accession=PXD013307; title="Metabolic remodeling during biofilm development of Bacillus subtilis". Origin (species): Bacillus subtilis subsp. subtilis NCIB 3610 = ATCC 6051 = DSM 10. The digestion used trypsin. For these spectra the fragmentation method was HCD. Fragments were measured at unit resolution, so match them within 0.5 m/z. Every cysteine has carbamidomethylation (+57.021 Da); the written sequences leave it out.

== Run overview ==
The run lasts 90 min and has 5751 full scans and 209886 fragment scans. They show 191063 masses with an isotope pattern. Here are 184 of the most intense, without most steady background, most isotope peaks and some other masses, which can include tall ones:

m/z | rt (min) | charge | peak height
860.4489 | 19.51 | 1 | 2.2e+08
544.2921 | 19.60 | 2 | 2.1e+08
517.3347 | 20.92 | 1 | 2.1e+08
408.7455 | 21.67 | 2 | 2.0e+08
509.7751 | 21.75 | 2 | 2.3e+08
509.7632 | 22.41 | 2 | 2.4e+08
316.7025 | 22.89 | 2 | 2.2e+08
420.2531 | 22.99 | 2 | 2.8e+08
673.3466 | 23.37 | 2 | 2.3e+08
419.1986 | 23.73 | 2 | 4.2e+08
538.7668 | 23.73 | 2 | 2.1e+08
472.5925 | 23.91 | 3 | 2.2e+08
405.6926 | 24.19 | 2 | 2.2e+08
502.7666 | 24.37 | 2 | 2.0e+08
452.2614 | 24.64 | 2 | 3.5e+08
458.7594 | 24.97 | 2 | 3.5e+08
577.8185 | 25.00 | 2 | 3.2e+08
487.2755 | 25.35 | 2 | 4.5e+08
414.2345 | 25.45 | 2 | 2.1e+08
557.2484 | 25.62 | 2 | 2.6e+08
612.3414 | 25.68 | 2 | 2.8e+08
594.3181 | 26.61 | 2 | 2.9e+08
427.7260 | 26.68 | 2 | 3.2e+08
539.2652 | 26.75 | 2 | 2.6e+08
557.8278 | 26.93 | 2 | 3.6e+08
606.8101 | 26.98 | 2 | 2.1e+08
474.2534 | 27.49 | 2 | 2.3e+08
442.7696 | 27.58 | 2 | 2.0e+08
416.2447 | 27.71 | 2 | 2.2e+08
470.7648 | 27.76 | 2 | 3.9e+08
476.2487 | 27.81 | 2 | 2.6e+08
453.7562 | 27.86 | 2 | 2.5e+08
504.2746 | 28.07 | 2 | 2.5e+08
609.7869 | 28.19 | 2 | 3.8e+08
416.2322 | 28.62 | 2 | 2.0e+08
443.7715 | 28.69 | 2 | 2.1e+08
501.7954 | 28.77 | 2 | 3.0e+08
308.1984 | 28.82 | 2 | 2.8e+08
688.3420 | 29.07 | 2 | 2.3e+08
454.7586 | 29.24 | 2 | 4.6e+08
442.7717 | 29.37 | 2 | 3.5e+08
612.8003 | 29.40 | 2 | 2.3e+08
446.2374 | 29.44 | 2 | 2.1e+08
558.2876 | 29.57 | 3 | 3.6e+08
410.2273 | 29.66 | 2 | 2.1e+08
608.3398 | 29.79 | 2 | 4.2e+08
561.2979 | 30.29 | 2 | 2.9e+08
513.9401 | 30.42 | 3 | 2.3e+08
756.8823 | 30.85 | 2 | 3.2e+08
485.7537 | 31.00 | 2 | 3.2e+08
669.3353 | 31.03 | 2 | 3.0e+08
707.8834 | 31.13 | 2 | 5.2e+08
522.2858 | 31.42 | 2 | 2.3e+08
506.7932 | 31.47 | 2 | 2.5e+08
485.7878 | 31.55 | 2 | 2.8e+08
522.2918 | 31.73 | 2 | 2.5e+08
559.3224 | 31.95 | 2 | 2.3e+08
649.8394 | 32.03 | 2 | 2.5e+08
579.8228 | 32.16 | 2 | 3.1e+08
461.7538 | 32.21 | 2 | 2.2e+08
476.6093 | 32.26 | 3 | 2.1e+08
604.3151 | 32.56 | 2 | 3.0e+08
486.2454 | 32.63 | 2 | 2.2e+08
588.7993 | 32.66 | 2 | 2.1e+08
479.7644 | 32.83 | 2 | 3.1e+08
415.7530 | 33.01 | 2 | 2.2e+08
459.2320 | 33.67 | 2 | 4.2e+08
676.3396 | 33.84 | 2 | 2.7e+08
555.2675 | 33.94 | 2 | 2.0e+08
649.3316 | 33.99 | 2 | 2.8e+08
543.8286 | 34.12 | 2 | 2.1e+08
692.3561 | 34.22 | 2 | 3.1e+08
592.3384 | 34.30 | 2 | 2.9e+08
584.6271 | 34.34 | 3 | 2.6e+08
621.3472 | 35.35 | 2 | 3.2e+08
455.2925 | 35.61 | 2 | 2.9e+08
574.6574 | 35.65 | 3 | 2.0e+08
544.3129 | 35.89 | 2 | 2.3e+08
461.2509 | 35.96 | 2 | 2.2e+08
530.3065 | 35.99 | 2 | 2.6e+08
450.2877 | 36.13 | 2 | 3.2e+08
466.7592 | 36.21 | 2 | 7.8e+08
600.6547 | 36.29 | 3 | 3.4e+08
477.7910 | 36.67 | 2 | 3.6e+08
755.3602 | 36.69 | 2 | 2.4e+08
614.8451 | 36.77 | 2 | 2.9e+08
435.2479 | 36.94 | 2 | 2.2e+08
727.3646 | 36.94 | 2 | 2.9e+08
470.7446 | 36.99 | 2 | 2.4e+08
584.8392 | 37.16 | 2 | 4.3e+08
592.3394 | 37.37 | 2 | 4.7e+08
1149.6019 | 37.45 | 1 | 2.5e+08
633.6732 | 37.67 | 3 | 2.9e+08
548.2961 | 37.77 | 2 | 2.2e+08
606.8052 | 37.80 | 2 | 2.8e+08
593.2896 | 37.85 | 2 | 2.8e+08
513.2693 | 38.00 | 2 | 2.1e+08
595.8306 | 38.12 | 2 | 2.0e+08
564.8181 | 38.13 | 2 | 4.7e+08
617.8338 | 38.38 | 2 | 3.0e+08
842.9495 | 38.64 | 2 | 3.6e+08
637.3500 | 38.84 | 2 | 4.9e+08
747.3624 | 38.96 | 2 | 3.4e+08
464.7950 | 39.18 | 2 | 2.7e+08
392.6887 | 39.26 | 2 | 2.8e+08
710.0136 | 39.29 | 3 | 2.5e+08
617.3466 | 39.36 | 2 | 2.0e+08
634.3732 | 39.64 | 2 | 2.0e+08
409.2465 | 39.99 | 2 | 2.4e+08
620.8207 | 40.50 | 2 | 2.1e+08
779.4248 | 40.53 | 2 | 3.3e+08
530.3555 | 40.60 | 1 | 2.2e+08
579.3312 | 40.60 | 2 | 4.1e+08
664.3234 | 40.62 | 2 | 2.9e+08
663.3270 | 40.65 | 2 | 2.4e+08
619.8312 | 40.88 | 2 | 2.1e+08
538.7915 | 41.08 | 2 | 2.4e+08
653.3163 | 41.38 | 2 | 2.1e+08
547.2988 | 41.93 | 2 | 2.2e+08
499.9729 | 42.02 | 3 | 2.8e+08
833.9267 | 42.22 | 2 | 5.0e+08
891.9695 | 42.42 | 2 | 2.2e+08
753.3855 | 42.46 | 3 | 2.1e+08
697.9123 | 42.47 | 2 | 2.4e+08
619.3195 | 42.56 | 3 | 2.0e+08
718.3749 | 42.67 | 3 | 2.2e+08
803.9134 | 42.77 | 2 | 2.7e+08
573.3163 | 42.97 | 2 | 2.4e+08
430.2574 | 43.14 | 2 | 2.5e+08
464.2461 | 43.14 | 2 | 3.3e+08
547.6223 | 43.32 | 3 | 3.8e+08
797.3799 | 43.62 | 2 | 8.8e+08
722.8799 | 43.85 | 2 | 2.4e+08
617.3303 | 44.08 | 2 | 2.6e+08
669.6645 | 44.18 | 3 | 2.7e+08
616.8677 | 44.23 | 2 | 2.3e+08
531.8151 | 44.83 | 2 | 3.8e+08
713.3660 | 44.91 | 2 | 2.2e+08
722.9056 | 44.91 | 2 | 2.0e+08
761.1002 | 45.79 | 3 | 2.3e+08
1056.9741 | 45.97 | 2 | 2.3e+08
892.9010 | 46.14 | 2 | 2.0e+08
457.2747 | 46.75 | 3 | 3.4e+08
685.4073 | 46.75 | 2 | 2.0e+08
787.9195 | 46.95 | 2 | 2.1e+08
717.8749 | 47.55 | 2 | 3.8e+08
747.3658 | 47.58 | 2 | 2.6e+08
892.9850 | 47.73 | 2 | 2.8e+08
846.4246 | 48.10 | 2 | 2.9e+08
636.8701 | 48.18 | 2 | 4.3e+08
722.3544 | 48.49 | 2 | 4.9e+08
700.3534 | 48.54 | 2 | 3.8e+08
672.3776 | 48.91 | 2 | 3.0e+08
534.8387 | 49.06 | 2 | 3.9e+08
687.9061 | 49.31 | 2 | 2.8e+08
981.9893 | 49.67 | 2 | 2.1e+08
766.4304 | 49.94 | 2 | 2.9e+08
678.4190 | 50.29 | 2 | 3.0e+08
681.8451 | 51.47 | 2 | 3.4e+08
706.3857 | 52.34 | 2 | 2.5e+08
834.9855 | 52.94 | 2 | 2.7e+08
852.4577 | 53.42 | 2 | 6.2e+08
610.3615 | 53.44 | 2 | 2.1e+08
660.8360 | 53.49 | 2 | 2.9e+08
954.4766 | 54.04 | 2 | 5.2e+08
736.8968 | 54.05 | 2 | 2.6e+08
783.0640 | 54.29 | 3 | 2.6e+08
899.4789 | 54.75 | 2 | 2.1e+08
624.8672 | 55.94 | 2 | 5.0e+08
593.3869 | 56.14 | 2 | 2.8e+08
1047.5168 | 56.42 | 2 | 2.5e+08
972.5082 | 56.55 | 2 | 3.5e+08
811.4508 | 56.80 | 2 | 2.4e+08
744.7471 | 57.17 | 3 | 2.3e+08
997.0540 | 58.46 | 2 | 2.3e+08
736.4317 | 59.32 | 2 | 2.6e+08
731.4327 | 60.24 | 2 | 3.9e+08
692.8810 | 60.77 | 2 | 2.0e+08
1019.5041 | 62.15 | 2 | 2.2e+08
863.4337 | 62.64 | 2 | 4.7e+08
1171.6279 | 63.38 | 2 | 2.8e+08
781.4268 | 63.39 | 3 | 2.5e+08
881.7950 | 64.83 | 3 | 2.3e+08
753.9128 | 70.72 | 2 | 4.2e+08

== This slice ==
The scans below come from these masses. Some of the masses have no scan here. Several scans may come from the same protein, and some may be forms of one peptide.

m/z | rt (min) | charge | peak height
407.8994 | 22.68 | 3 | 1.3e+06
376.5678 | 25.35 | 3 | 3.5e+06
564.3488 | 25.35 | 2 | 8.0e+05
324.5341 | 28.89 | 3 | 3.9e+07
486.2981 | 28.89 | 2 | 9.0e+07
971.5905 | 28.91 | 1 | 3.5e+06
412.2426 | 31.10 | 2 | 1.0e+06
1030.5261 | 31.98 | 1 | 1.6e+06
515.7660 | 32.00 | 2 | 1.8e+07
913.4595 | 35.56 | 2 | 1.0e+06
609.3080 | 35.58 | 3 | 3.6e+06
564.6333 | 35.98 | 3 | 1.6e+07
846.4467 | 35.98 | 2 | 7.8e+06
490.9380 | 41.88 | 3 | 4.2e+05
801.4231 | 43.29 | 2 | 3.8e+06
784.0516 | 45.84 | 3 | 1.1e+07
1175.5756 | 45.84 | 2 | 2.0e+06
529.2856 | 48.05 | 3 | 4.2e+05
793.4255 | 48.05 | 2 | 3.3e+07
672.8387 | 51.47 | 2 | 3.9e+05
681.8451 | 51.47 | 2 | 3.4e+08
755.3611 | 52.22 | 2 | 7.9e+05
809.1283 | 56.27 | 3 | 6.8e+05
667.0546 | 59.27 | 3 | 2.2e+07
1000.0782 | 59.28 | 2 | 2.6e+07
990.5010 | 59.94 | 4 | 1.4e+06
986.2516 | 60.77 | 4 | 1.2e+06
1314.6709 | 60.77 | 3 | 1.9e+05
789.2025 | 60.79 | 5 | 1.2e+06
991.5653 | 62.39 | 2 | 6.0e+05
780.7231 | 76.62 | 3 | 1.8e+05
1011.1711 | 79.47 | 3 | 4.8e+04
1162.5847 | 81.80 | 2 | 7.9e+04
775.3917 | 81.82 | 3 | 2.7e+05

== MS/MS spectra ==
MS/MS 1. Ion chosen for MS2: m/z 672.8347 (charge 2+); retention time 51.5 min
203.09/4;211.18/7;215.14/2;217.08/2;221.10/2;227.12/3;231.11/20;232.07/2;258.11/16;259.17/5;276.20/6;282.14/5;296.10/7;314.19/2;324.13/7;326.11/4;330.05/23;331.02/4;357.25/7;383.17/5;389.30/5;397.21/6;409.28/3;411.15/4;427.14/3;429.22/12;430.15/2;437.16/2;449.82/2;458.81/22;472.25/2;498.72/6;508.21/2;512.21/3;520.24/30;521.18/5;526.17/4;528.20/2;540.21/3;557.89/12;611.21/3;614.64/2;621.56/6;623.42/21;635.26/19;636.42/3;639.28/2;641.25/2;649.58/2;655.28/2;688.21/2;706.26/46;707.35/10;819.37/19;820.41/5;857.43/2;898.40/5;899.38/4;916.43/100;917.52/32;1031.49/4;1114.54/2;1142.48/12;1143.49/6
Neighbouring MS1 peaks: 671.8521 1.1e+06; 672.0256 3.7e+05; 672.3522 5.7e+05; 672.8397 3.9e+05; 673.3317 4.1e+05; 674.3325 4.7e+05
Call: VMT(-18.01)DPIADMLTR
Chance of being right: 90%
Source protein: Small ribosomal subunit protein uS8 (rpsH, P12879)
Labelled peaks: a2 = 203.09 | b2 = 231.11 | y2-H2O = 258.11 | y2 = 276.20 | b3-H2O = 296.10 | b3 = 314.19 | y3 = 389.30 | b4-H2O = 411.15 | b4 = 429.22 | b4 isotope = 430.15 | y8 2+ = 458.81 | b5-H2O = 508.21 | y4 = 520.24 | y4 isotope = 521.18 | b5 = 526.17 | y10 2+ = 557.89 | y11 2+ = 623.42 | y5 = 635.26 | y5 isotope = 636.42 | b6 = 639.28 | y6 = 706.26 | y6 isotope = 707.35 | y7 = 819.37 | y7 isotope = 820.41 | y8-H2O = 898.40 | y8 = 916.43 | y8 isotope = 917.52 | y9 = 1031.49 | y10 = 1114.54 | a11 = 1142.48

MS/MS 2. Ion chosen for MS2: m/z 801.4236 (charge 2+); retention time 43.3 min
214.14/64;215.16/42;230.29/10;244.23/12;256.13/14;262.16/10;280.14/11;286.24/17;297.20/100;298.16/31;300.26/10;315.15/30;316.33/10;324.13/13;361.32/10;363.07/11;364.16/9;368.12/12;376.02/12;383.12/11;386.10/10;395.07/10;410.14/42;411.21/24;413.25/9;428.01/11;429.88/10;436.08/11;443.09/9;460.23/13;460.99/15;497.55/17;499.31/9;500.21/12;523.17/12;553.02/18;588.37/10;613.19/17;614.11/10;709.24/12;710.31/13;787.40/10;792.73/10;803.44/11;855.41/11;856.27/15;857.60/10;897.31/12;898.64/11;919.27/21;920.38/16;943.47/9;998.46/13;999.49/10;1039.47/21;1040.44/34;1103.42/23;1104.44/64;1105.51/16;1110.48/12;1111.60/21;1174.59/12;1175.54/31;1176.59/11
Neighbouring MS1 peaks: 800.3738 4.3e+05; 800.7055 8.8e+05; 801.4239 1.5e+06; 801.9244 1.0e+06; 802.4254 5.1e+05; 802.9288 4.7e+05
Call: NVTIAPSPLWM(+15.99)QTK
Chance of being right: 99%
Source protein: Phenylalanine--tRNA ligase beta subunit (pheT, P17922)
Labelled peaks: b2 = 214.14 | b3-H2O = 297.20 | b3 = 315.15 | y3 = 376.02 | b4-H2O = 410.14 | b4 = 428.01 | y7 2+ = 460.23 | b5 = 499.31 | y4 = 523.17 | y5 = 709.24 | y7 = 919.27 | y9 = 1103.42 | y10 = 1174.59

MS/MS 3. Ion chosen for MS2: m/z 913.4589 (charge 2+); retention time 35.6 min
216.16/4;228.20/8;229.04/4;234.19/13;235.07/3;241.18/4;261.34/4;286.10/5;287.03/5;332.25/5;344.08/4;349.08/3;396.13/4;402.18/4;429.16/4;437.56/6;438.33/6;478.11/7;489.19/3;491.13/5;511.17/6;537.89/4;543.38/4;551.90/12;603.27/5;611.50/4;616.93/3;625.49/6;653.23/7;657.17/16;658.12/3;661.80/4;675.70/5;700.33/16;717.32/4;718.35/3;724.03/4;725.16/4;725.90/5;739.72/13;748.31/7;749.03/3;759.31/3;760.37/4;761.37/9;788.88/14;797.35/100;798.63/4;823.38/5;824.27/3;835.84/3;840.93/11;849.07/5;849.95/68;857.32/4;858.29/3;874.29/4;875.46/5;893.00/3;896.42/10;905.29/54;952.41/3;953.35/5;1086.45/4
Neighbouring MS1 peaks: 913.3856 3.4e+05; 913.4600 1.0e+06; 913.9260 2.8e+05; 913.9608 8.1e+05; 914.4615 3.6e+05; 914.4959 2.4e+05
Call: REGFIRDVEFVEDSK
Chance of being right: 99%
Source protein: Small ribosomal subunit protein uS8 (rpsH, P12879)
Labelled peaks: y2-H2O = 216.16 | y2 = 234.19 | b2 = 286.10 | y3 = 349.08 | y4 = 478.11 | b9 2+ = 551.90 | b5 = 603.27 | b12 2+ = 739.72 | b6 = 759.31 | b13 2+ = 797.35 | b7-NH3 = 857.32 | b7 = 874.29 | precursor-NH3 2+ = 905.29 | y8 = 952.41

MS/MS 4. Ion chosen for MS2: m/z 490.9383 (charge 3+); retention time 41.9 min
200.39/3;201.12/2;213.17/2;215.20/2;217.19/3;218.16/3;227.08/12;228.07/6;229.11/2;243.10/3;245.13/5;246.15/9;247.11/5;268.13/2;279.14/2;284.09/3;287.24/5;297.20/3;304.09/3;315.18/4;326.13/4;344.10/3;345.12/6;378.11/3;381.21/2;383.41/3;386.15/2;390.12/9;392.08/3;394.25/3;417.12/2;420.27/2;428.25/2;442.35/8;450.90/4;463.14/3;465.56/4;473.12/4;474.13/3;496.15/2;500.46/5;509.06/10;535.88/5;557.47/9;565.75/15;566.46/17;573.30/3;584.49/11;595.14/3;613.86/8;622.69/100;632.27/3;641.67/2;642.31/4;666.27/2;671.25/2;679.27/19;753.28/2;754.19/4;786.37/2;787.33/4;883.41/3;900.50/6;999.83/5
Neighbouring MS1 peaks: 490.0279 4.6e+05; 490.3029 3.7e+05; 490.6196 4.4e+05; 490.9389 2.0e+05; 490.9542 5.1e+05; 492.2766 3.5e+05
Call: not identified

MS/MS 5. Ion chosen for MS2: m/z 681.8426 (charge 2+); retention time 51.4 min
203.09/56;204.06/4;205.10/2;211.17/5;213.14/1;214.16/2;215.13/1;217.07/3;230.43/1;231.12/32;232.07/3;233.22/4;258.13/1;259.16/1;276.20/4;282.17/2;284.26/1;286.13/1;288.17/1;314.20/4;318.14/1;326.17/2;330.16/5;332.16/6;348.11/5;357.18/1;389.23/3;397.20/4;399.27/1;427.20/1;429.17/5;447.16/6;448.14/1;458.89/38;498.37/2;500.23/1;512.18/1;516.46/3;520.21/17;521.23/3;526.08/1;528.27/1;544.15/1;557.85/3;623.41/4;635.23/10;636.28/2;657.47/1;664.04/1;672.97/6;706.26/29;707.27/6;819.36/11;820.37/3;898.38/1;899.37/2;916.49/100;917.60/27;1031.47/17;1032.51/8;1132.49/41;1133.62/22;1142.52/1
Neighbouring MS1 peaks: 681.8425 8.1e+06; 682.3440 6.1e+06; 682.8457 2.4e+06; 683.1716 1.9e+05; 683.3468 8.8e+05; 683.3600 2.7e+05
Relative to scan 1, the neutral mass is about 18.02 Da heavier. Recurring here: that scan's y3, y4, y5, y6, y7, y8, y8 2+ and y9. Moved by the same mass: that scan's b3 to 332.16, b4 to 447.16, y10 to 1132.49.
Call: VMTDPIADMLTR
Chance of being right: 99%
Source protein: Small ribosomal subunit protein uS8 (rpsH, P12879)
Labelled peaks: a2 = 203.09 | b2 = 231.12 | y2 = 276.20 | b3-H2O = 314.20 | b3 = 332.16 | y3 = 389.23 | b4-H2O = 429.17 | b4 = 447.16 | b4 isotope = 448.14 | y8 2+ = 458.89 | y4 = 520.21 | y4 isotope = 521.23 | y5 = 635.23 | y5 isotope = 636.28 | precursor-H2O 2+ = 672.97 | y6 = 706.26 | y6 isotope = 707.27 | y7 = 819.36 | y7 isotope = 820.37 | y8-NH3 = 899.37 | y8 = 916.49 | y8 isotope = 917.60 | y9 = 1031.47 | y9 isotope = 1032.51 | y10 = 1132.49 | y10 isotope = 1133.62

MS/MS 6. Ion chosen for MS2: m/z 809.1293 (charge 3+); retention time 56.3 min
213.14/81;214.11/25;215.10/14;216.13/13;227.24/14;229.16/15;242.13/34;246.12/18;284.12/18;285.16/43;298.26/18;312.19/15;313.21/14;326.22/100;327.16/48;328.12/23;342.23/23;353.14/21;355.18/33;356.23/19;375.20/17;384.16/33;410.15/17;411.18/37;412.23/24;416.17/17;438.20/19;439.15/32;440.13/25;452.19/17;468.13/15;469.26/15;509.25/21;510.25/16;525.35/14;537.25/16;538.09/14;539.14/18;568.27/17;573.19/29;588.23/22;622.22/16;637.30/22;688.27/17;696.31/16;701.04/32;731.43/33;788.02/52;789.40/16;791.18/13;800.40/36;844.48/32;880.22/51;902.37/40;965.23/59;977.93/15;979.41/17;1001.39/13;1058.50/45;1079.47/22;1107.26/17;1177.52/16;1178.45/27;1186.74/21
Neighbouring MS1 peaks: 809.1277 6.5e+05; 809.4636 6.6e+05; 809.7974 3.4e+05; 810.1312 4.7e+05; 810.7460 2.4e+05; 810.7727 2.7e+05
Call: VLNGLGIAIISTSQGVLTDK(+70.04)EAR
Chance of being right: 25%
Runners-up: none of these (prob. 75%)
Source protein: Small ribosomal subunit protein uS8 (rpsH, P12879), if the peptide is right
Labelled peaks: b2 = 213.14 | y2 = 246.12 | y3 = 375.20 | b4 = 384.16 | a5 = 469.26 | b6-NH3 = 537.25 | y4 = 573.19 | y11 2+ = 637.30 | y5 = 688.27 | y13 2+ = 731.43 | y14 2+ = 788.02 | y6 = 789.40 | y15 2+ = 844.48 | y16 2+ = 880.22 | y7 = 902.37 | y18 2+ = 965.23 | y8 = 1001.39 | y9 = 1058.50 | y21 2+ = 1107.26

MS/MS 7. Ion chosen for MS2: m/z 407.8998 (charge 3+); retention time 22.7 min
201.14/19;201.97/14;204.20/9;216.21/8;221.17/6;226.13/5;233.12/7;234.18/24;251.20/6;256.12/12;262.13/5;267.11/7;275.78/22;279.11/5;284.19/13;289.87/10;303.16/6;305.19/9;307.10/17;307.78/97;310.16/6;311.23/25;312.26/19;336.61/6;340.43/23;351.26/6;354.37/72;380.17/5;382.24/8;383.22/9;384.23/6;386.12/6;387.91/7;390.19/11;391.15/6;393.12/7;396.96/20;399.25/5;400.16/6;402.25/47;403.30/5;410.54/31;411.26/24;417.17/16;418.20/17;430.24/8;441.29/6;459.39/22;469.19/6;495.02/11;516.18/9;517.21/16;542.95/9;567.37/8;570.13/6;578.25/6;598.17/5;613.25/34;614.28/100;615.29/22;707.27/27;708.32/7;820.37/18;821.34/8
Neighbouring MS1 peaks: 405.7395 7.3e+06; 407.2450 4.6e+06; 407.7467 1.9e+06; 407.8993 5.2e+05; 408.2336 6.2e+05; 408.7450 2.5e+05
Call: HEK(+70.04)LEIPASK
Chance of being right: 90%
Source protein: Small ribosomal subunit protein uS8 (rpsH, P12879)
Labelled peaks: y2 = 234.18 | b2 = 267.11 | b4 2+ = 289.87 | y3 = 305.19 | b5 2+ = 354.37 | y4 = 402.25 | y4 isotope = 403.30 | b6 2+ = 410.54 | b7 2+ = 459.39 | b8 2+ = 495.02 | y9 2+ = 542.95 | b4 = 578.25 | b5 = 707.27 | b5 isotope = 708.32 | b6 = 820.37 | b6 isotope = 821.34

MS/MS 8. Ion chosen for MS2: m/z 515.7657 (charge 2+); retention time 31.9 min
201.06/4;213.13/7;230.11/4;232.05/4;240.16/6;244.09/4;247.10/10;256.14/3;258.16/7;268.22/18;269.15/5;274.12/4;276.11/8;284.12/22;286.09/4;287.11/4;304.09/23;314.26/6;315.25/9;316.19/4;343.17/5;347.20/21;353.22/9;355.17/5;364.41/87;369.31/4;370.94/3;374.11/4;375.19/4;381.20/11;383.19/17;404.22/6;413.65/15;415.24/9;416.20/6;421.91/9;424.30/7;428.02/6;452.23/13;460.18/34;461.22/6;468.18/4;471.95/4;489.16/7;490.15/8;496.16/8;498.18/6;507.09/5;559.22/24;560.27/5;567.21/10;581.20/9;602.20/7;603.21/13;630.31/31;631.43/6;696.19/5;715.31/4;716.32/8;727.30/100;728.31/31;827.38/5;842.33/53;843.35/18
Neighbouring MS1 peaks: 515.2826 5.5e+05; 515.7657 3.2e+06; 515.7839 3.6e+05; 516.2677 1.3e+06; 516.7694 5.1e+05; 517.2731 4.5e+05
Call: GMDPAVLAEK
Chance of being right: 99%
Source protein: Phenylalanine--tRNA ligase beta subunit (pheT, P17922)
Labelled peaks: b3-H2O = 286.09 | b3 = 304.09 | y3 = 347.20 | y7 2+ = 364.41 | b4-H2O = 383.19 | y8 2+ = 421.91 | y4 = 460.18 | y4 isotope = 461.22 | y5 = 559.22 | y5 isotope = 560.27 | y6 = 630.31 | y6 isotope = 631.43 | y7 = 727.30 | y7 isotope = 728.31 | y8 = 842.33 | y8 isotope = 843.35

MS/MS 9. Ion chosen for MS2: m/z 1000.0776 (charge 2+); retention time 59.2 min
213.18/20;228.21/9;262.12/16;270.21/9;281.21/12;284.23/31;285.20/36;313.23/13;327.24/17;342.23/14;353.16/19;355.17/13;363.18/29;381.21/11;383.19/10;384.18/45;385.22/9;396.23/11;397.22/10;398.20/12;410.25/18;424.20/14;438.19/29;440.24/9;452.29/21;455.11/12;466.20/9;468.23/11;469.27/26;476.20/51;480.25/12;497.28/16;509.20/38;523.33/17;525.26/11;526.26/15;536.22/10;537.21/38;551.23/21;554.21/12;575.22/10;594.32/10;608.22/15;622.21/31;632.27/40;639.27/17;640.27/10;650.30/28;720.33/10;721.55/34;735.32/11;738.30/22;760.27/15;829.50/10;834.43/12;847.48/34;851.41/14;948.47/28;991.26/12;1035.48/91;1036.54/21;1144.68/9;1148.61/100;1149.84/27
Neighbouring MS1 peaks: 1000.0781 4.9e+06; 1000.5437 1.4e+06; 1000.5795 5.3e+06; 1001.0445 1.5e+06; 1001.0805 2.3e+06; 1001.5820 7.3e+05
Call: VLNGLGIAIISTSQGVLTDK
Chance of being right: 99%
Source protein: Small ribosomal subunit protein uS8 (rpsH, P12879)
Labelled peaks: b2 = 213.18 | y2 = 262.12 | b3 = 327.24 | y3 = 363.18 | b4 = 384.18 | b4 isotope = 385.22 | a5 = 469.27 | y4 = 476.20 | b5-NH3 = 480.25 | b5 = 497.28 | a6 = 526.26 | b6-H2O = 536.22 | b6-NH3 = 537.21 | b6 = 554.21 | y5 = 575.22 | y6 = 632.27 | b7-NH3 = 650.30 | b8-H2O = 720.33 | b8 = 738.30 | y7 = 760.27 | b9-NH3 = 834.43 | y8 = 847.48 | b9 = 851.41 | y9 = 948.47 | precursor-H2O 2+ = 991.26 | y10 = 1035.48 | y10 isotope = 1036.54 | y11 = 1148.61

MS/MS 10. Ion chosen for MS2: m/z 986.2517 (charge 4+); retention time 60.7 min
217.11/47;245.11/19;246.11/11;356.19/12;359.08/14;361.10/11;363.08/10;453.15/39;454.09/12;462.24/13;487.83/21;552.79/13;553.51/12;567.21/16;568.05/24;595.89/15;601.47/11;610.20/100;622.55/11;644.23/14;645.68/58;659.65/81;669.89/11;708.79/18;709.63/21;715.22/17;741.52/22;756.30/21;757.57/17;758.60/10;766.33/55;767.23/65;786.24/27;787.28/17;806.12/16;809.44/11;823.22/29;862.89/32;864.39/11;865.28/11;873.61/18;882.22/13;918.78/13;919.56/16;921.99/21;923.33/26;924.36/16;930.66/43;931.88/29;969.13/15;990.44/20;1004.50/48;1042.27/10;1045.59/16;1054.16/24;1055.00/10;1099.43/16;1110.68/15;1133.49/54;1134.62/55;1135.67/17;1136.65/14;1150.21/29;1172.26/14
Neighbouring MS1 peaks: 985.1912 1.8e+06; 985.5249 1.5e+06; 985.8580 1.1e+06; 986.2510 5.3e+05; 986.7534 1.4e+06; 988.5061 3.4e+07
Call: LMNAGIRPHNNVVDITNFVLLEYGQPLHAFDYDR
Chance of being right: 99%
Source protein: Phenylalanine--tRNA ligase beta subunit (pheT, P17922)
Labelled peaks: a2 = 217.11 | b2 = 245.11 | b3 = 359.08 | y3 = 453.15 | y3 isotope = 454.09 | y7 2+ = 462.24 | b10 2+ = 552.79 | y9 2+ = 567.21 | y4 = 568.05 | b11 2+ = 610.20 | y11 2+ or b12 2+ = 659.65 | b13 2+ = 708.79 | y5 = 715.22 | b7 = 756.30 | b14 2+ = 766.33 | y6 = 786.24 | y6 isotope = 787.28 | b16 2+ = 873.61 | y7 = 923.33 | y7 isotope = 924.36 | b17 2+ = 930.66 | b9 = 990.44 | b18 2+ = 1004.50 | y17 2+ = 1042.27 | y18 2+ = 1099.43 | y9 = 1133.49

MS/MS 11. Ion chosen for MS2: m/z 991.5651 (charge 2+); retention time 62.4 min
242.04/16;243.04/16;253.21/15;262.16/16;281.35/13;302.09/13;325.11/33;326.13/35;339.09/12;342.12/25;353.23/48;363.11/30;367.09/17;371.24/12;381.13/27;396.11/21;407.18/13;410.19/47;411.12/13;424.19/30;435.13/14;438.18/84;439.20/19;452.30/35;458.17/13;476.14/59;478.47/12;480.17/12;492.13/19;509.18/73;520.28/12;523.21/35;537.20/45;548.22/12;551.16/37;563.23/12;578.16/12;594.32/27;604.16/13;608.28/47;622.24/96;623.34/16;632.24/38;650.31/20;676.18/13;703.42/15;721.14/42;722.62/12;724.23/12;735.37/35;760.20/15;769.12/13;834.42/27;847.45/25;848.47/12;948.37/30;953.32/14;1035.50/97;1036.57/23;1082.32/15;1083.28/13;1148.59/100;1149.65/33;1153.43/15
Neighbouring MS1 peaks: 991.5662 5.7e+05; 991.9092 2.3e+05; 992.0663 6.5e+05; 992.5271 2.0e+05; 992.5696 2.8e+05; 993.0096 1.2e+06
Against scan 9, the neutral mass is about 17.02 Da lighter. Shared peaks include scan 9's y3, y4, y6, y7, y8, y9, y10 and y11. Shifted by that mass: that scan's b4 to 367.09, b5 to 480.17, b6 to 537.20, b9 to 834.42.
Call: VLN(-17.03)GLGIAIISTSQGVLTDK
Chance of being right: 70%
Runners-up: none of these (prob. 30%)
Source protein: Small ribosomal subunit protein uS8 (rpsH, P12879), if the peptide is right
Labelled peaks: y2 = 262.16 | a4 = 339.09 | y3 = 363.11 | b4 = 367.09 | y4-H2O = 458.17 | y4 = 476.14 | b5 = 480.17 | a6 or y10-H2O 2+ = 509.18 | b6-NH3 = 520.28 | b6 = 537.20 | y6 = 632.24 | b7 = 650.31 | b8-H2O = 703.42 | y7 = 760.20 | b9 = 834.42 | y8 = 847.45 | y8 isotope = 848.47 | y9 = 948.37 | y10 = 1035.50 | y10 isotope = 1036.57 | y11 = 1148.59 | y11 isotope = 1149.65

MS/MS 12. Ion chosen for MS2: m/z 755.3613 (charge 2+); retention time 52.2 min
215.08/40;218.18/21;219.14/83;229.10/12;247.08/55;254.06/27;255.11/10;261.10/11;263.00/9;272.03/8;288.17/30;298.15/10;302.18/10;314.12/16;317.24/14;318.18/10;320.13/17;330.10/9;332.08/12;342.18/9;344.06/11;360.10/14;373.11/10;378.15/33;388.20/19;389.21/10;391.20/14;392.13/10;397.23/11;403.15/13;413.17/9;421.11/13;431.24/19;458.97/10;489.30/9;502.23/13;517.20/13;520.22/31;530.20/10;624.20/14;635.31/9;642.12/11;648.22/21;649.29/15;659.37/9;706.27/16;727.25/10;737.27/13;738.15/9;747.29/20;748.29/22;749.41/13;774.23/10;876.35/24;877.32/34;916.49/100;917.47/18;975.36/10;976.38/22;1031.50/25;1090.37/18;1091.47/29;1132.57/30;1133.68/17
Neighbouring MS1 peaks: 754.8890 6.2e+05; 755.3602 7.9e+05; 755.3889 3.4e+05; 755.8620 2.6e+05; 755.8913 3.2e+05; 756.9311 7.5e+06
Against scan 5, this peptide measures about 147.04 Da heavier. Recurring here: that scan's y3, y4, y5, y6, y8, y8 2+, y9 and y10. Moved by the same mass: that scan's b2 to 378.15 (b3 here).
Call: M(+15.99)VMTDPIADMLTR
Chance of being right: 95%
Source protein: Small ribosomal subunit protein uS8 (rpsH, P12879)
Labelled peaks: a2 = 219.14 | b2-H2O = 229.10 | b2 = 247.08 | b3-H2O = 360.10 | b3 = 378.15 | y3 = 389.21 | y8 2+ = 458.97 | y4-H2O = 502.23 | y4 = 520.22 | y5 = 635.31 | y6 = 706.27 | y8 = 916.49 | y8 isotope = 917.47 | y9 = 1031.50 | y10 = 1132.57 | y10 isotope = 1133.68

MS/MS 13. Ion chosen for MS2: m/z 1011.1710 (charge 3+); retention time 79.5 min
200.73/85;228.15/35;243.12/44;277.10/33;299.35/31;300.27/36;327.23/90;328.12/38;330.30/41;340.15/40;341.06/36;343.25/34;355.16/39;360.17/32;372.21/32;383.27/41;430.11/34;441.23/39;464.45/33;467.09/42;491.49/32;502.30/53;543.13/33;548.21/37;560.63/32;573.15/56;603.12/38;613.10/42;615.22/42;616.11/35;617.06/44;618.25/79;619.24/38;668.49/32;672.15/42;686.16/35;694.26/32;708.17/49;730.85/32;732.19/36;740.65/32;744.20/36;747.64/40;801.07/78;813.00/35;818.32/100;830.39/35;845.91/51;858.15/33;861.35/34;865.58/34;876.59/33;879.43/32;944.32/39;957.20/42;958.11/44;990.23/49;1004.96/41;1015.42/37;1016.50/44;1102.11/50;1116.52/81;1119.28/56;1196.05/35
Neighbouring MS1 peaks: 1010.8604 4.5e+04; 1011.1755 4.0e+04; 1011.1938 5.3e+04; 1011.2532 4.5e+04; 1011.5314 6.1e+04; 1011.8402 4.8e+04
Call: APGDFELQEQIIQMESVTAEEIADVIR
Chance of being right: 90%
Source protein: Probable ATP-dependent DNA helicase RecS (recS, P50729)
Labelled peaks: y4 = 502.30 | y5 = 573.15 | b6 = 617.06 | y6 = 686.16 | b14 2+ = 801.07 | y15 2+ = 845.91 | b8 = 858.15 | b15 2+ = 865.58 | y8 = 944.32 | y9 = 1015.42 | y10 = 1116.52

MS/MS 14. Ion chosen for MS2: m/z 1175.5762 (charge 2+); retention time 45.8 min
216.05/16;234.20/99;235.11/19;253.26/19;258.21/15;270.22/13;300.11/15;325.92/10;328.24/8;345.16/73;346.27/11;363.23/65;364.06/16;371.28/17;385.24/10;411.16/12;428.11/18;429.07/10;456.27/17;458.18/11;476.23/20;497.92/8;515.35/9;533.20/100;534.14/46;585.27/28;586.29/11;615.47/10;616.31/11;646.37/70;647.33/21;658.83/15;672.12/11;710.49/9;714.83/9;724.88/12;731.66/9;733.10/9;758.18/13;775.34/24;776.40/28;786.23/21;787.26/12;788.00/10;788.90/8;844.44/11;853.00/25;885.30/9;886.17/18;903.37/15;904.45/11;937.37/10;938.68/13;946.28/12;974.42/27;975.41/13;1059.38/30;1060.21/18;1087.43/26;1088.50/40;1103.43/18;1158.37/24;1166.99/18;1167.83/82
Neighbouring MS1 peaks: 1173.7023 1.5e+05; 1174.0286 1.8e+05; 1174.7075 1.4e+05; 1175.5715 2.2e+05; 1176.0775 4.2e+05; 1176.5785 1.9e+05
Call: LRGEESNGMICSLQELGIESK
Chance of being right: 99%
Source protein: Phenylalanine--tRNA ligase beta subunit (pheT, P17922)
Labelled peaks: y2-H2O = 216.05 | y2 = 234.20 | b2-NH3 = 253.26 | b2 = 270.22 | y3-H2O = 345.16 | y3 = 363.23 | y3 isotope = 364.06 | b4 = 456.27 | y4-H2O = 458.18 | y4 = 476.23 | y5 = 533.20 | y5 isotope = 534.14 | b5 = 585.27 | b5 isotope = 586.29 | y6 = 646.37 | y6 isotope = 647.33 | b6 = 672.12 | y7 = 775.34 | b7 = 786.23 | b7 isotope = 787.26 | y8 = 903.37 | y8 isotope = 904.45 | b9 = 974.42 | b9 isotope = 975.41 | b10 = 1087.43 | y10 = 1103.43

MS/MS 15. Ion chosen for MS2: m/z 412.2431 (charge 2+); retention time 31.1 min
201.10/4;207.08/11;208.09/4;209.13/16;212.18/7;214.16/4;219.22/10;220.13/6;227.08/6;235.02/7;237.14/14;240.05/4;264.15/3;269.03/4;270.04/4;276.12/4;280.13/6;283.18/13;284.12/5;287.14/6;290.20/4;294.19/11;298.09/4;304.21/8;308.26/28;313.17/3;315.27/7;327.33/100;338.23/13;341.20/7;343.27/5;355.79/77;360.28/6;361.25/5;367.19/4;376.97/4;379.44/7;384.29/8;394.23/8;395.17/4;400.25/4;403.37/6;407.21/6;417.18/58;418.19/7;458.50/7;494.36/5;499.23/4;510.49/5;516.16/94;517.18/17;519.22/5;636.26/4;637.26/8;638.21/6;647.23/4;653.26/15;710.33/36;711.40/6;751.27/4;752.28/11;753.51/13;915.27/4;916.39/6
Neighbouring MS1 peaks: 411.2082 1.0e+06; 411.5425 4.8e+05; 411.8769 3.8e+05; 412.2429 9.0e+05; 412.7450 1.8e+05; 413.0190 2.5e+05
Call: IGHVLER
Chance of being right: 99%
Source protein: Phenylalanine--tRNA ligase beta subunit (pheT, P17922)
Labelled peaks: a3 = 280.13 | y2-NH3 = 287.14 | b3-H2O = 290.20 | y2 = 304.21 | b3 = 308.26 | y5 2+ = 327.33 | y6 2+ = 355.79 | y3-NH3 = 400.25 | b4 = 407.21 | y3 = 417.18 | y3 isotope = 418.19 | y4-NH3 = 499.23 | y4 = 516.16 | y4 isotope = 517.18 | y5-NH3 = 636.26 | y5 = 653.26 | y6 = 710.33 | y6 isotope = 711.40

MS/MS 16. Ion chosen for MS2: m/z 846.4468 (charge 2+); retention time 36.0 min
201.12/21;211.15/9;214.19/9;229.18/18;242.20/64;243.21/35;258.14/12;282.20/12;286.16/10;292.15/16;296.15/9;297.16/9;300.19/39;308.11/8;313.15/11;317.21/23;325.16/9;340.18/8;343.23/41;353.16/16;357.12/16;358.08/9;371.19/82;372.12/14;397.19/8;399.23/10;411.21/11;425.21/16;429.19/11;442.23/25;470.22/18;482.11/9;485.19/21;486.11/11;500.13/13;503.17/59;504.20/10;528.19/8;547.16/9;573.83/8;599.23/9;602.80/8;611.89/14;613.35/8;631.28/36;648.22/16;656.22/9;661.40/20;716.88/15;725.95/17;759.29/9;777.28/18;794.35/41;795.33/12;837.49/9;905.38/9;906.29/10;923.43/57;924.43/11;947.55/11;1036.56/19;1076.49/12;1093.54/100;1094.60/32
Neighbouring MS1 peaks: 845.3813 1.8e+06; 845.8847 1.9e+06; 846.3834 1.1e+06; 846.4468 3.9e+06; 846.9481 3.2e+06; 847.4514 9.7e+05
Call: AGIEVEGIEYKGEGIK
Chance of being right: 99%
Source protein: Phenylalanine--tRNA ligase beta subunit (pheT, P17922)
Labelled peaks: a3 = 214.19 | b3 or y2-H2O = 242.20 | y3-NH3 = 300.19 | y3 = 317.21 | b4-H2O = 353.16 | b4 = 371.19 | b4 isotope = 372.12 | y4-NH3 = 429.19 | a5 = 442.23 | b5 = 470.22 | y5-H2O = 485.19 | y5 = 503.17 | y5 isotope = 504.20 | b6 = 599.23 | y11-H2O 2+ = 602.80 | y11 2+ = 611.89 | y6-H2O = 613.35 | y6 = 631.28 | b7 = 656.22 | y12 2+ = 661.40 | b14 2+ or y13-H2O 2+ = 716.88 | y13 2+ = 725.95 | y7 = 794.35 | y7 isotope = 795.33 | precursor-H2O 2+ = 837.49 | y8-H2O = 905.38 | y8 = 923.43 | y8 isotope = 924.43 | y9 = 1036.56 | y10-NH3 = 1076.49 | y10 = 1093.54 | y10 isotope = 1094.60

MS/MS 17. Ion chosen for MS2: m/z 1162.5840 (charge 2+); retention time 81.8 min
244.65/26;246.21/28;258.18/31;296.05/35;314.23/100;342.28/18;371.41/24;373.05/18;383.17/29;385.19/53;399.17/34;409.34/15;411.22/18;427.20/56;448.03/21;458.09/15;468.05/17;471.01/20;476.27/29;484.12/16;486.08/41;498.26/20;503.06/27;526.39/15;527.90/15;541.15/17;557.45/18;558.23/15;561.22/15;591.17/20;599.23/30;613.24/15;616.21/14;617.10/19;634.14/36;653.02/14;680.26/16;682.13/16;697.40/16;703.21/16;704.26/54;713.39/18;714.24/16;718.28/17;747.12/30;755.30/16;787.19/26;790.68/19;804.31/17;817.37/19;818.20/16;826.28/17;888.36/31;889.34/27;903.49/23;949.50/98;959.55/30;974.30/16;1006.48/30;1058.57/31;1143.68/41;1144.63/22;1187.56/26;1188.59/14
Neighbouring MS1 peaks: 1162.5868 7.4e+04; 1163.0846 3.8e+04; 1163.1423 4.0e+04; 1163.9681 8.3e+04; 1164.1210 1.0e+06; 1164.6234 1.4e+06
Call: ADAMNMLGVAYEVAAILDTEVK
Chance of being right: 99%
Source protein: Phenylalanine--tRNA ligase beta subunit (pheT, P17922)
Labelled peaks: y2 = 246.21 | b3 = 258.18 | y4-H2O = 458.09 | y4 = 476.27 | b5-NH3 = 486.08 | b5 = 503.06 | y5 = 591.17 | b6-H2O = 616.21 | b6-NH3 = 617.10 | b6 = 634.14 | y6 = 704.26 | b7 = 747.12 | b8-NH3 = 787.19 | b8 = 804.31 | y7 = 817.37 | y8 = 888.36 | b9 = 903.49 | y9 = 959.55 | b10 = 974.30 | y10 = 1058.57 | y11 = 1187.56 | y11 isotope = 1188.59

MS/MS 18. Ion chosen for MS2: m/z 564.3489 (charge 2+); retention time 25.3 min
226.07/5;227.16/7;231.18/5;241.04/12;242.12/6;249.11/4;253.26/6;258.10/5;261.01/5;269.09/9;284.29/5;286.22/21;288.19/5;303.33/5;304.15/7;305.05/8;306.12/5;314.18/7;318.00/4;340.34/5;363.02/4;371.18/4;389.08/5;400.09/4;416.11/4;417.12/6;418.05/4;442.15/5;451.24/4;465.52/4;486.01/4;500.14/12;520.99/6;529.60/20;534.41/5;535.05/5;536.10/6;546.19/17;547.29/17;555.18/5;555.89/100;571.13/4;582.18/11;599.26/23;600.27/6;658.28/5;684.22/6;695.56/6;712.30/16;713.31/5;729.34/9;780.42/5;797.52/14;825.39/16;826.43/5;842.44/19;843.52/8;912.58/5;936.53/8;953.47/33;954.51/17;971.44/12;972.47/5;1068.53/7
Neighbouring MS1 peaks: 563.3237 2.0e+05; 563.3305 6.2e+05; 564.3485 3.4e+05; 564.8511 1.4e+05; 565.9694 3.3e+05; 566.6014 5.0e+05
Call: REIAEILKR
Chance of being right: 99%
Source protein: Small ribosomal subunit protein uS8 (rpsH, P12879)
Labelled peaks: a2 = 258.10 | b2-NH3 = 269.09 | b2 or y2-NH3 = 286.22 | a3 = 371.18 | y3 = 416.11 | a4 = 442.15 | b5-NH3 = 582.18 | b5 = 599.26 | b5 isotope = 600.27 | y5 = 658.28 | b6 = 712.30 | b6 isotope = 713.31 | y6 = 729.34 | b7 = 825.39 | b7 isotope = 826.43 | y7 = 842.44 | y7 isotope = 843.52 | b8-NH3 = 936.53 | b8 = 953.47 | y8 = 971.44 | y8 isotope = 972.47

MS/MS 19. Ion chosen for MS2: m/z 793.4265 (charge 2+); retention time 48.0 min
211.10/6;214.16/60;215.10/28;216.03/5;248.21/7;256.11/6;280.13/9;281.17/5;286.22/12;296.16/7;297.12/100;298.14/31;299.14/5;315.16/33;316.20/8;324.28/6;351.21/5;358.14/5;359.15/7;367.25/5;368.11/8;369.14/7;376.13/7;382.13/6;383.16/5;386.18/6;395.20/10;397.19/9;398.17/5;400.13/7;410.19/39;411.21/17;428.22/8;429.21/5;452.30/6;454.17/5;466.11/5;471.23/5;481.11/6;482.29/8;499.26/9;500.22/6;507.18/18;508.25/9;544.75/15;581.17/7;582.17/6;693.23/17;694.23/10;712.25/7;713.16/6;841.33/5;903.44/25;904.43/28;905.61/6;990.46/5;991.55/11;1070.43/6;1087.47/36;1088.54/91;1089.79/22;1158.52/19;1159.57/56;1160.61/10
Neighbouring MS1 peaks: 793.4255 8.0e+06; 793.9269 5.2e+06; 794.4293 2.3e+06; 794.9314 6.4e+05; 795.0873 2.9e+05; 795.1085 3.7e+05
Relative to scan 2, the neutral mass is about 15.99 Da lighter. Shared peaks include scan 2's b2, b3, b4, b5 and y3. Shifted by that mass, divided by the ion's charge: scan 2's y4 to 507.18, y5 to 693.23, y7 to 903.44, y7 2+ to 452.30, y9 to 1087.47.
Call: NVTIAPSPLWMQTK
Chance of being right: 99%
Source protein: Phenylalanine--tRNA ligase beta subunit (pheT, P17922)
Labelled peaks: b2 = 214.16 | y2 = 248.21 | b3-H2O = 297.12 | b3 = 315.16 | y3-H2O = 358.14 | y3-NH3 = 359.15 | y3 = 376.13 | a4 = 400.13 | b4-H2O = 410.19 | b4 = 428.22 | y7 2+ = 452.30 | a5 = 471.23 | b5-NH3 = 482.29 | b5 = 499.26 | y4 = 507.18 | y9 2+ = 544.75 | y5 = 693.23 | y7 = 903.44 | y8 = 990.46 | y9-NH3 = 1070.43 | y9 = 1087.47 | y10 = 1158.52

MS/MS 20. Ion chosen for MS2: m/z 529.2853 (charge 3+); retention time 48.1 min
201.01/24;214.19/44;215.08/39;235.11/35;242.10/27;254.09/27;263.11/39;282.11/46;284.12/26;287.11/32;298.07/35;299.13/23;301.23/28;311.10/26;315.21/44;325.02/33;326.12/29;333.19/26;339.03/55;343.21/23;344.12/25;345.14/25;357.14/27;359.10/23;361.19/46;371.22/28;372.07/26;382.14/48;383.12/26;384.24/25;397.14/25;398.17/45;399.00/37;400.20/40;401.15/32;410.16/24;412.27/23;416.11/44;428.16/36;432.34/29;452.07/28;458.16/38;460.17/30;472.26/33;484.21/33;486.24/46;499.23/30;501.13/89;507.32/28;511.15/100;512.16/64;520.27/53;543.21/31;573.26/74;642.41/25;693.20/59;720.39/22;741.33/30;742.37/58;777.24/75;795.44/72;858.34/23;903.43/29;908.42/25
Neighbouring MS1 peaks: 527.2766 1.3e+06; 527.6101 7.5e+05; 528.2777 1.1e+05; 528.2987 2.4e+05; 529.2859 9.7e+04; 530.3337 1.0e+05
Same neutral mass as scan 19, in a different charge state and at about the same time. Shared peaks include scan 19's b2, b3, b4, b5, y4, y5 and y7.
Call: NVTIAPSPLWMQTK
Chance of being right: 99%
Source protein: Phenylalanine--tRNA ligase beta subunit (pheT, P17922)
Labelled peaks: b2 = 214.19 | y4 2+ = 254.09 | a3 = 287.11 | b3 = 315.21 | b7-H2O 2+ = 333.19 | y3-NH3 = 359.10 | b4-H2O = 410.16 | b4 = 428.16 | b5 = 499.23 | y4 = 507.32 | y5 = 693.20 | b13 2+ = 720.39 | y7 = 903.43

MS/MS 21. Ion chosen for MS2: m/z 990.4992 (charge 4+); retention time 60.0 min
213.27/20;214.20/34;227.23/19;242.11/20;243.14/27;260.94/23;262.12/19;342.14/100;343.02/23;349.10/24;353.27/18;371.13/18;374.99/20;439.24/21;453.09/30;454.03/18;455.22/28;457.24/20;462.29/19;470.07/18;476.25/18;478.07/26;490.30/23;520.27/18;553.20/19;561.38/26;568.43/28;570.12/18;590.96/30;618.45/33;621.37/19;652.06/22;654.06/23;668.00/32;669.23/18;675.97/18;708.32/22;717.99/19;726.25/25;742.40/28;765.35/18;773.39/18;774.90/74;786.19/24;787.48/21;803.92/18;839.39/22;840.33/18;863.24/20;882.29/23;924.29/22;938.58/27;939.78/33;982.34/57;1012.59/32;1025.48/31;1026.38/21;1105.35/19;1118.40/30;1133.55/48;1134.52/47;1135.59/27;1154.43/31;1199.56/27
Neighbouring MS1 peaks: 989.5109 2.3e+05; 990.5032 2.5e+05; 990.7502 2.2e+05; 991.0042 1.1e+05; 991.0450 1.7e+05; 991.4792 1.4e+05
Call: LM(+15.99)N(+0.98)AGIRPHNNVVDITNFVLLEYGQPLHAFDYDR
Chance of being right: 40%
Runners-up: LM(+15.99)NAGIRPHN(+0.98)NVVDITNFVLLEYGQPLHAFDYDR (prob. 35%); LM(+15.99)NAGIRPHNN(+0.98)VVDITNFVLLEYGQPLHAFDYDR (prob. 10%); none of these (prob. 15%)
Source protein: Phenylalanine--tRNA ligase beta subunit (pheT, P17922)
Labelled peaks, taking the likeliest candidate: y3 2+ = 227.23 | b2-H2O = 243.14 | b2 = 260.94 | y3 = 453.09 | y7 2+ = 462.29 | a5 = 476.25 | b10 2+ = 561.38 | y4 = 568.43 | b11 2+ = 618.45 | b12 2+ = 668.00 | b7 = 773.39 | b14 2+ = 774.90 | y6 = 786.19 | b16 2+ = 882.29 | b18 2+ = 1012.59 | y9 = 1133.55

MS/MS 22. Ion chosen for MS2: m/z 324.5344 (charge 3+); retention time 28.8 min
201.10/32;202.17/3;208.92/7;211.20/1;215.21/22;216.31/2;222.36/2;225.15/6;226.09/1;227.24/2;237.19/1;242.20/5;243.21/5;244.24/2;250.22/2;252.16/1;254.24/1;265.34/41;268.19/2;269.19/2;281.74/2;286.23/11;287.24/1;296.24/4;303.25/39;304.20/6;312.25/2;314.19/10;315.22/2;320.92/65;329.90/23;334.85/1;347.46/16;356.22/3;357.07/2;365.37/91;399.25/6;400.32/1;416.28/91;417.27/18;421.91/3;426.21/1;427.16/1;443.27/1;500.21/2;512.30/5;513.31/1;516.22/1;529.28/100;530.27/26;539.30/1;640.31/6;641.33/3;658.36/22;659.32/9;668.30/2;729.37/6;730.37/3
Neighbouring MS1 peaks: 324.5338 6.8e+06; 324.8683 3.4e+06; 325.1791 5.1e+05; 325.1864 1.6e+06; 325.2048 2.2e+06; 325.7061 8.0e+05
Against scan 18, the neutral mass is about 156.10 Da lighter. Shared peaks include scan 18's y3, y5 and y6.
Call: EIAEILKR
Chance of being right: 99%
Source protein: Small ribosomal subunit protein uS8 (rpsH, P12879)
Labelled peaks: a2 = 215.21 | b4 2+ = 222.36 | b2-H2O = 225.15 | b2 = 243.21 | y4 2+ = 265.34 | a3 or y2-NH3 = 286.23 | b3-H2O = 296.24 | y2 = 303.25 | b3 = 314.19 | y5 2+ = 329.90 | y6 2+ = 365.37 | y3 = 416.28 | y3 isotope = 417.27 | y7 2+ = 421.91 | y4 = 529.28 | y4 isotope = 530.27 | y5 = 658.36 | y5 isotope = 659.32 | y6 = 729.37 | y6 isotope = 730.37

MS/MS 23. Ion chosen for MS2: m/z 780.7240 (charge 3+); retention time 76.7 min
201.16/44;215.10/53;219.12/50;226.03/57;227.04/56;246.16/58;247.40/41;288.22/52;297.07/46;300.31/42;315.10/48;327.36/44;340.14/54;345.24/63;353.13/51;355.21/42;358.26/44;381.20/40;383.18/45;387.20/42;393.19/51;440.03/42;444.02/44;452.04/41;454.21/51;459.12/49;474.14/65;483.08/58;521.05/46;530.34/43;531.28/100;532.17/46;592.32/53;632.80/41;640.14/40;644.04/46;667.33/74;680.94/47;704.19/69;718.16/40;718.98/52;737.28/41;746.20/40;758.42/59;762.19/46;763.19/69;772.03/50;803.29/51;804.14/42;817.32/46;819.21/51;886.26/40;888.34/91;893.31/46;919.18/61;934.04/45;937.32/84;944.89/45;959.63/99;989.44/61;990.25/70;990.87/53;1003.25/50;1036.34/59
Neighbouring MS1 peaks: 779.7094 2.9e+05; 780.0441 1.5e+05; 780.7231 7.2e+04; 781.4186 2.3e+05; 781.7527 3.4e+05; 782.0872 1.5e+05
Compared with scan 17, this peptide measures about 16.00 Da heavier. The peaks in common include that scan's y2, y6, y7 and y8. Moved by the same mass: scan 17's b7 to 763.19, b9 to 919.18, b10 to 990.25.
Call: ADAM(+15.99)NMLGVAYEVAAILDTEVK
Chance of being right: 50%
Runners-up: ADAMNM(+15.99)LGVAYEVAAILDTEVK (prob. 40%)
Source protein: Phenylalanine--tRNA ligase beta subunit (pheT, P17922)
Labelled peaks, taking the likeliest candidate: y2 = 246.16 | y6 = 704.19 | b15 2+ = 762.19 | b7 = 763.19 | y7 = 817.32 | y8 = 888.34 | b9 = 919.18 | b10 = 990.25

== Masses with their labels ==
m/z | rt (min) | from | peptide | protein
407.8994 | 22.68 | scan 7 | HEK(+70.04)LEIPASK | rpsH
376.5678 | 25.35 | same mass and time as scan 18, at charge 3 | REIAEILKR | rpsH
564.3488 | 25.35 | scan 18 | REIAEILKR | rpsH
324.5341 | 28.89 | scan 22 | EIAEILKR | rpsH
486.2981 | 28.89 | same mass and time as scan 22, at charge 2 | EIAEILKR | rpsH
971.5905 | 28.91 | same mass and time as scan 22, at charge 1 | EIAEILKR | rpsH
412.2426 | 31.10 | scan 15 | IGHVLER | pheT
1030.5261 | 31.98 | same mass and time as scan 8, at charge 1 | GMDPAVLAEK | pheT
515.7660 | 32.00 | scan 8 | GMDPAVLAEK | pheT
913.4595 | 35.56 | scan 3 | REGFIRDVEFVEDSK | rpsH
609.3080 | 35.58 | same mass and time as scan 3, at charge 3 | REGFIRDVEFVEDSK | rpsH
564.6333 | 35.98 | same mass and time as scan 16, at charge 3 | AGIEVEGIEYKGEGIK | pheT
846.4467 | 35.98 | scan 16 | AGIEVEGIEYKGEGIK | pheT
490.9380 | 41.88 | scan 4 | not assigned | -
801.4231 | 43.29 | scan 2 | NVTIAPSPLWM(+15.99)QTK | pheT
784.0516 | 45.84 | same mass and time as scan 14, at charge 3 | LRGEESNGMICSLQELGIESK | pheT
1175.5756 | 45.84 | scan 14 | LRGEESNGMICSLQELGIESK | pheT
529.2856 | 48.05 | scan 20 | NVTIAPSPLWMQTK | pheT
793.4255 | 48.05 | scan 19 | NVTIAPSPLWMQTK | pheT
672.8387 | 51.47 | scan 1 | VMT(-18.01)DPIADMLTR | rpsH
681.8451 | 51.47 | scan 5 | VMTDPIADMLTR | rpsH
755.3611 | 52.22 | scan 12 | M(+15.99)VMTDPIADMLTR | rpsH
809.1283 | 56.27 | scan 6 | VLNGLGIAIISTSQGVLTDK(+70.04)EAR (only a guess) | rpsH, if the peptide is right
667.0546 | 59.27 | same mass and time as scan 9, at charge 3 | VLNGLGIAIISTSQGVLTDK | rpsH
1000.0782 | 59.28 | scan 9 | VLNGLGIAIISTSQGVLTDK | rpsH
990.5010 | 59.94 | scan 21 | LM(+15.99)N(+0.98)AGIRPHNNVVDITNFVLLEYGQPLHAFDYDR (site uncertain) | pheT
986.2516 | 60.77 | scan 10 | LMNAGIRPHNNVVDITNFVLLEYGQPLHAFDYDR | pheT
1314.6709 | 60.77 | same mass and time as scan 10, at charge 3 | LMNAGIRPHNNVVDITNFVLLEYGQPLHAFDYDR | pheT
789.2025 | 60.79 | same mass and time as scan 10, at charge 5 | LMNAGIRPHNNVVDITNFVLLEYGQPLHAFDYDR | pheT
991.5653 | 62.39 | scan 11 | VLN(-17.03)GLGIAIISTSQGVLTDK (uncertain) | rpsH, if the peptide is right
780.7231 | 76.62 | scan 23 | ADAM(+15.99)NMLGVAYEVAAILDTEVK (site uncertain) | pheT
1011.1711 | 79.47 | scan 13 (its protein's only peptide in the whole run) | APGDFELQEQIIQMESVTAEEIADVIR | recS (rests on one peptide)
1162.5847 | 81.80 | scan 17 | ADAMNMLGVAYEVAAILDTEVK | pheT
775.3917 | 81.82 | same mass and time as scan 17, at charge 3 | ADAMNMLGVAYEVAAILDTEVK | pheT

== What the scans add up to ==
- Scans 1, 3, 5, 7, 9, 12, 18 and 22: 7 peptides of Small ribosomal subunit protein uS8 (rpsH, P12879). These scans cover residues 1-13, 22-31, 34-56 and 97-116 of its 132 residues. Scans 6 and 11 may belong here too.
- Scans 2, 8, 10, 14, 15, 16, 17, 19, 20, 21 and 23: 7 peptides of Phenylalanine--tRNA ligase beta subunit (pheT, P17922). These scans cover residues 16-25, 29-44, 48-54, 111-131, 174-195 and 232-279 of its 804 residues.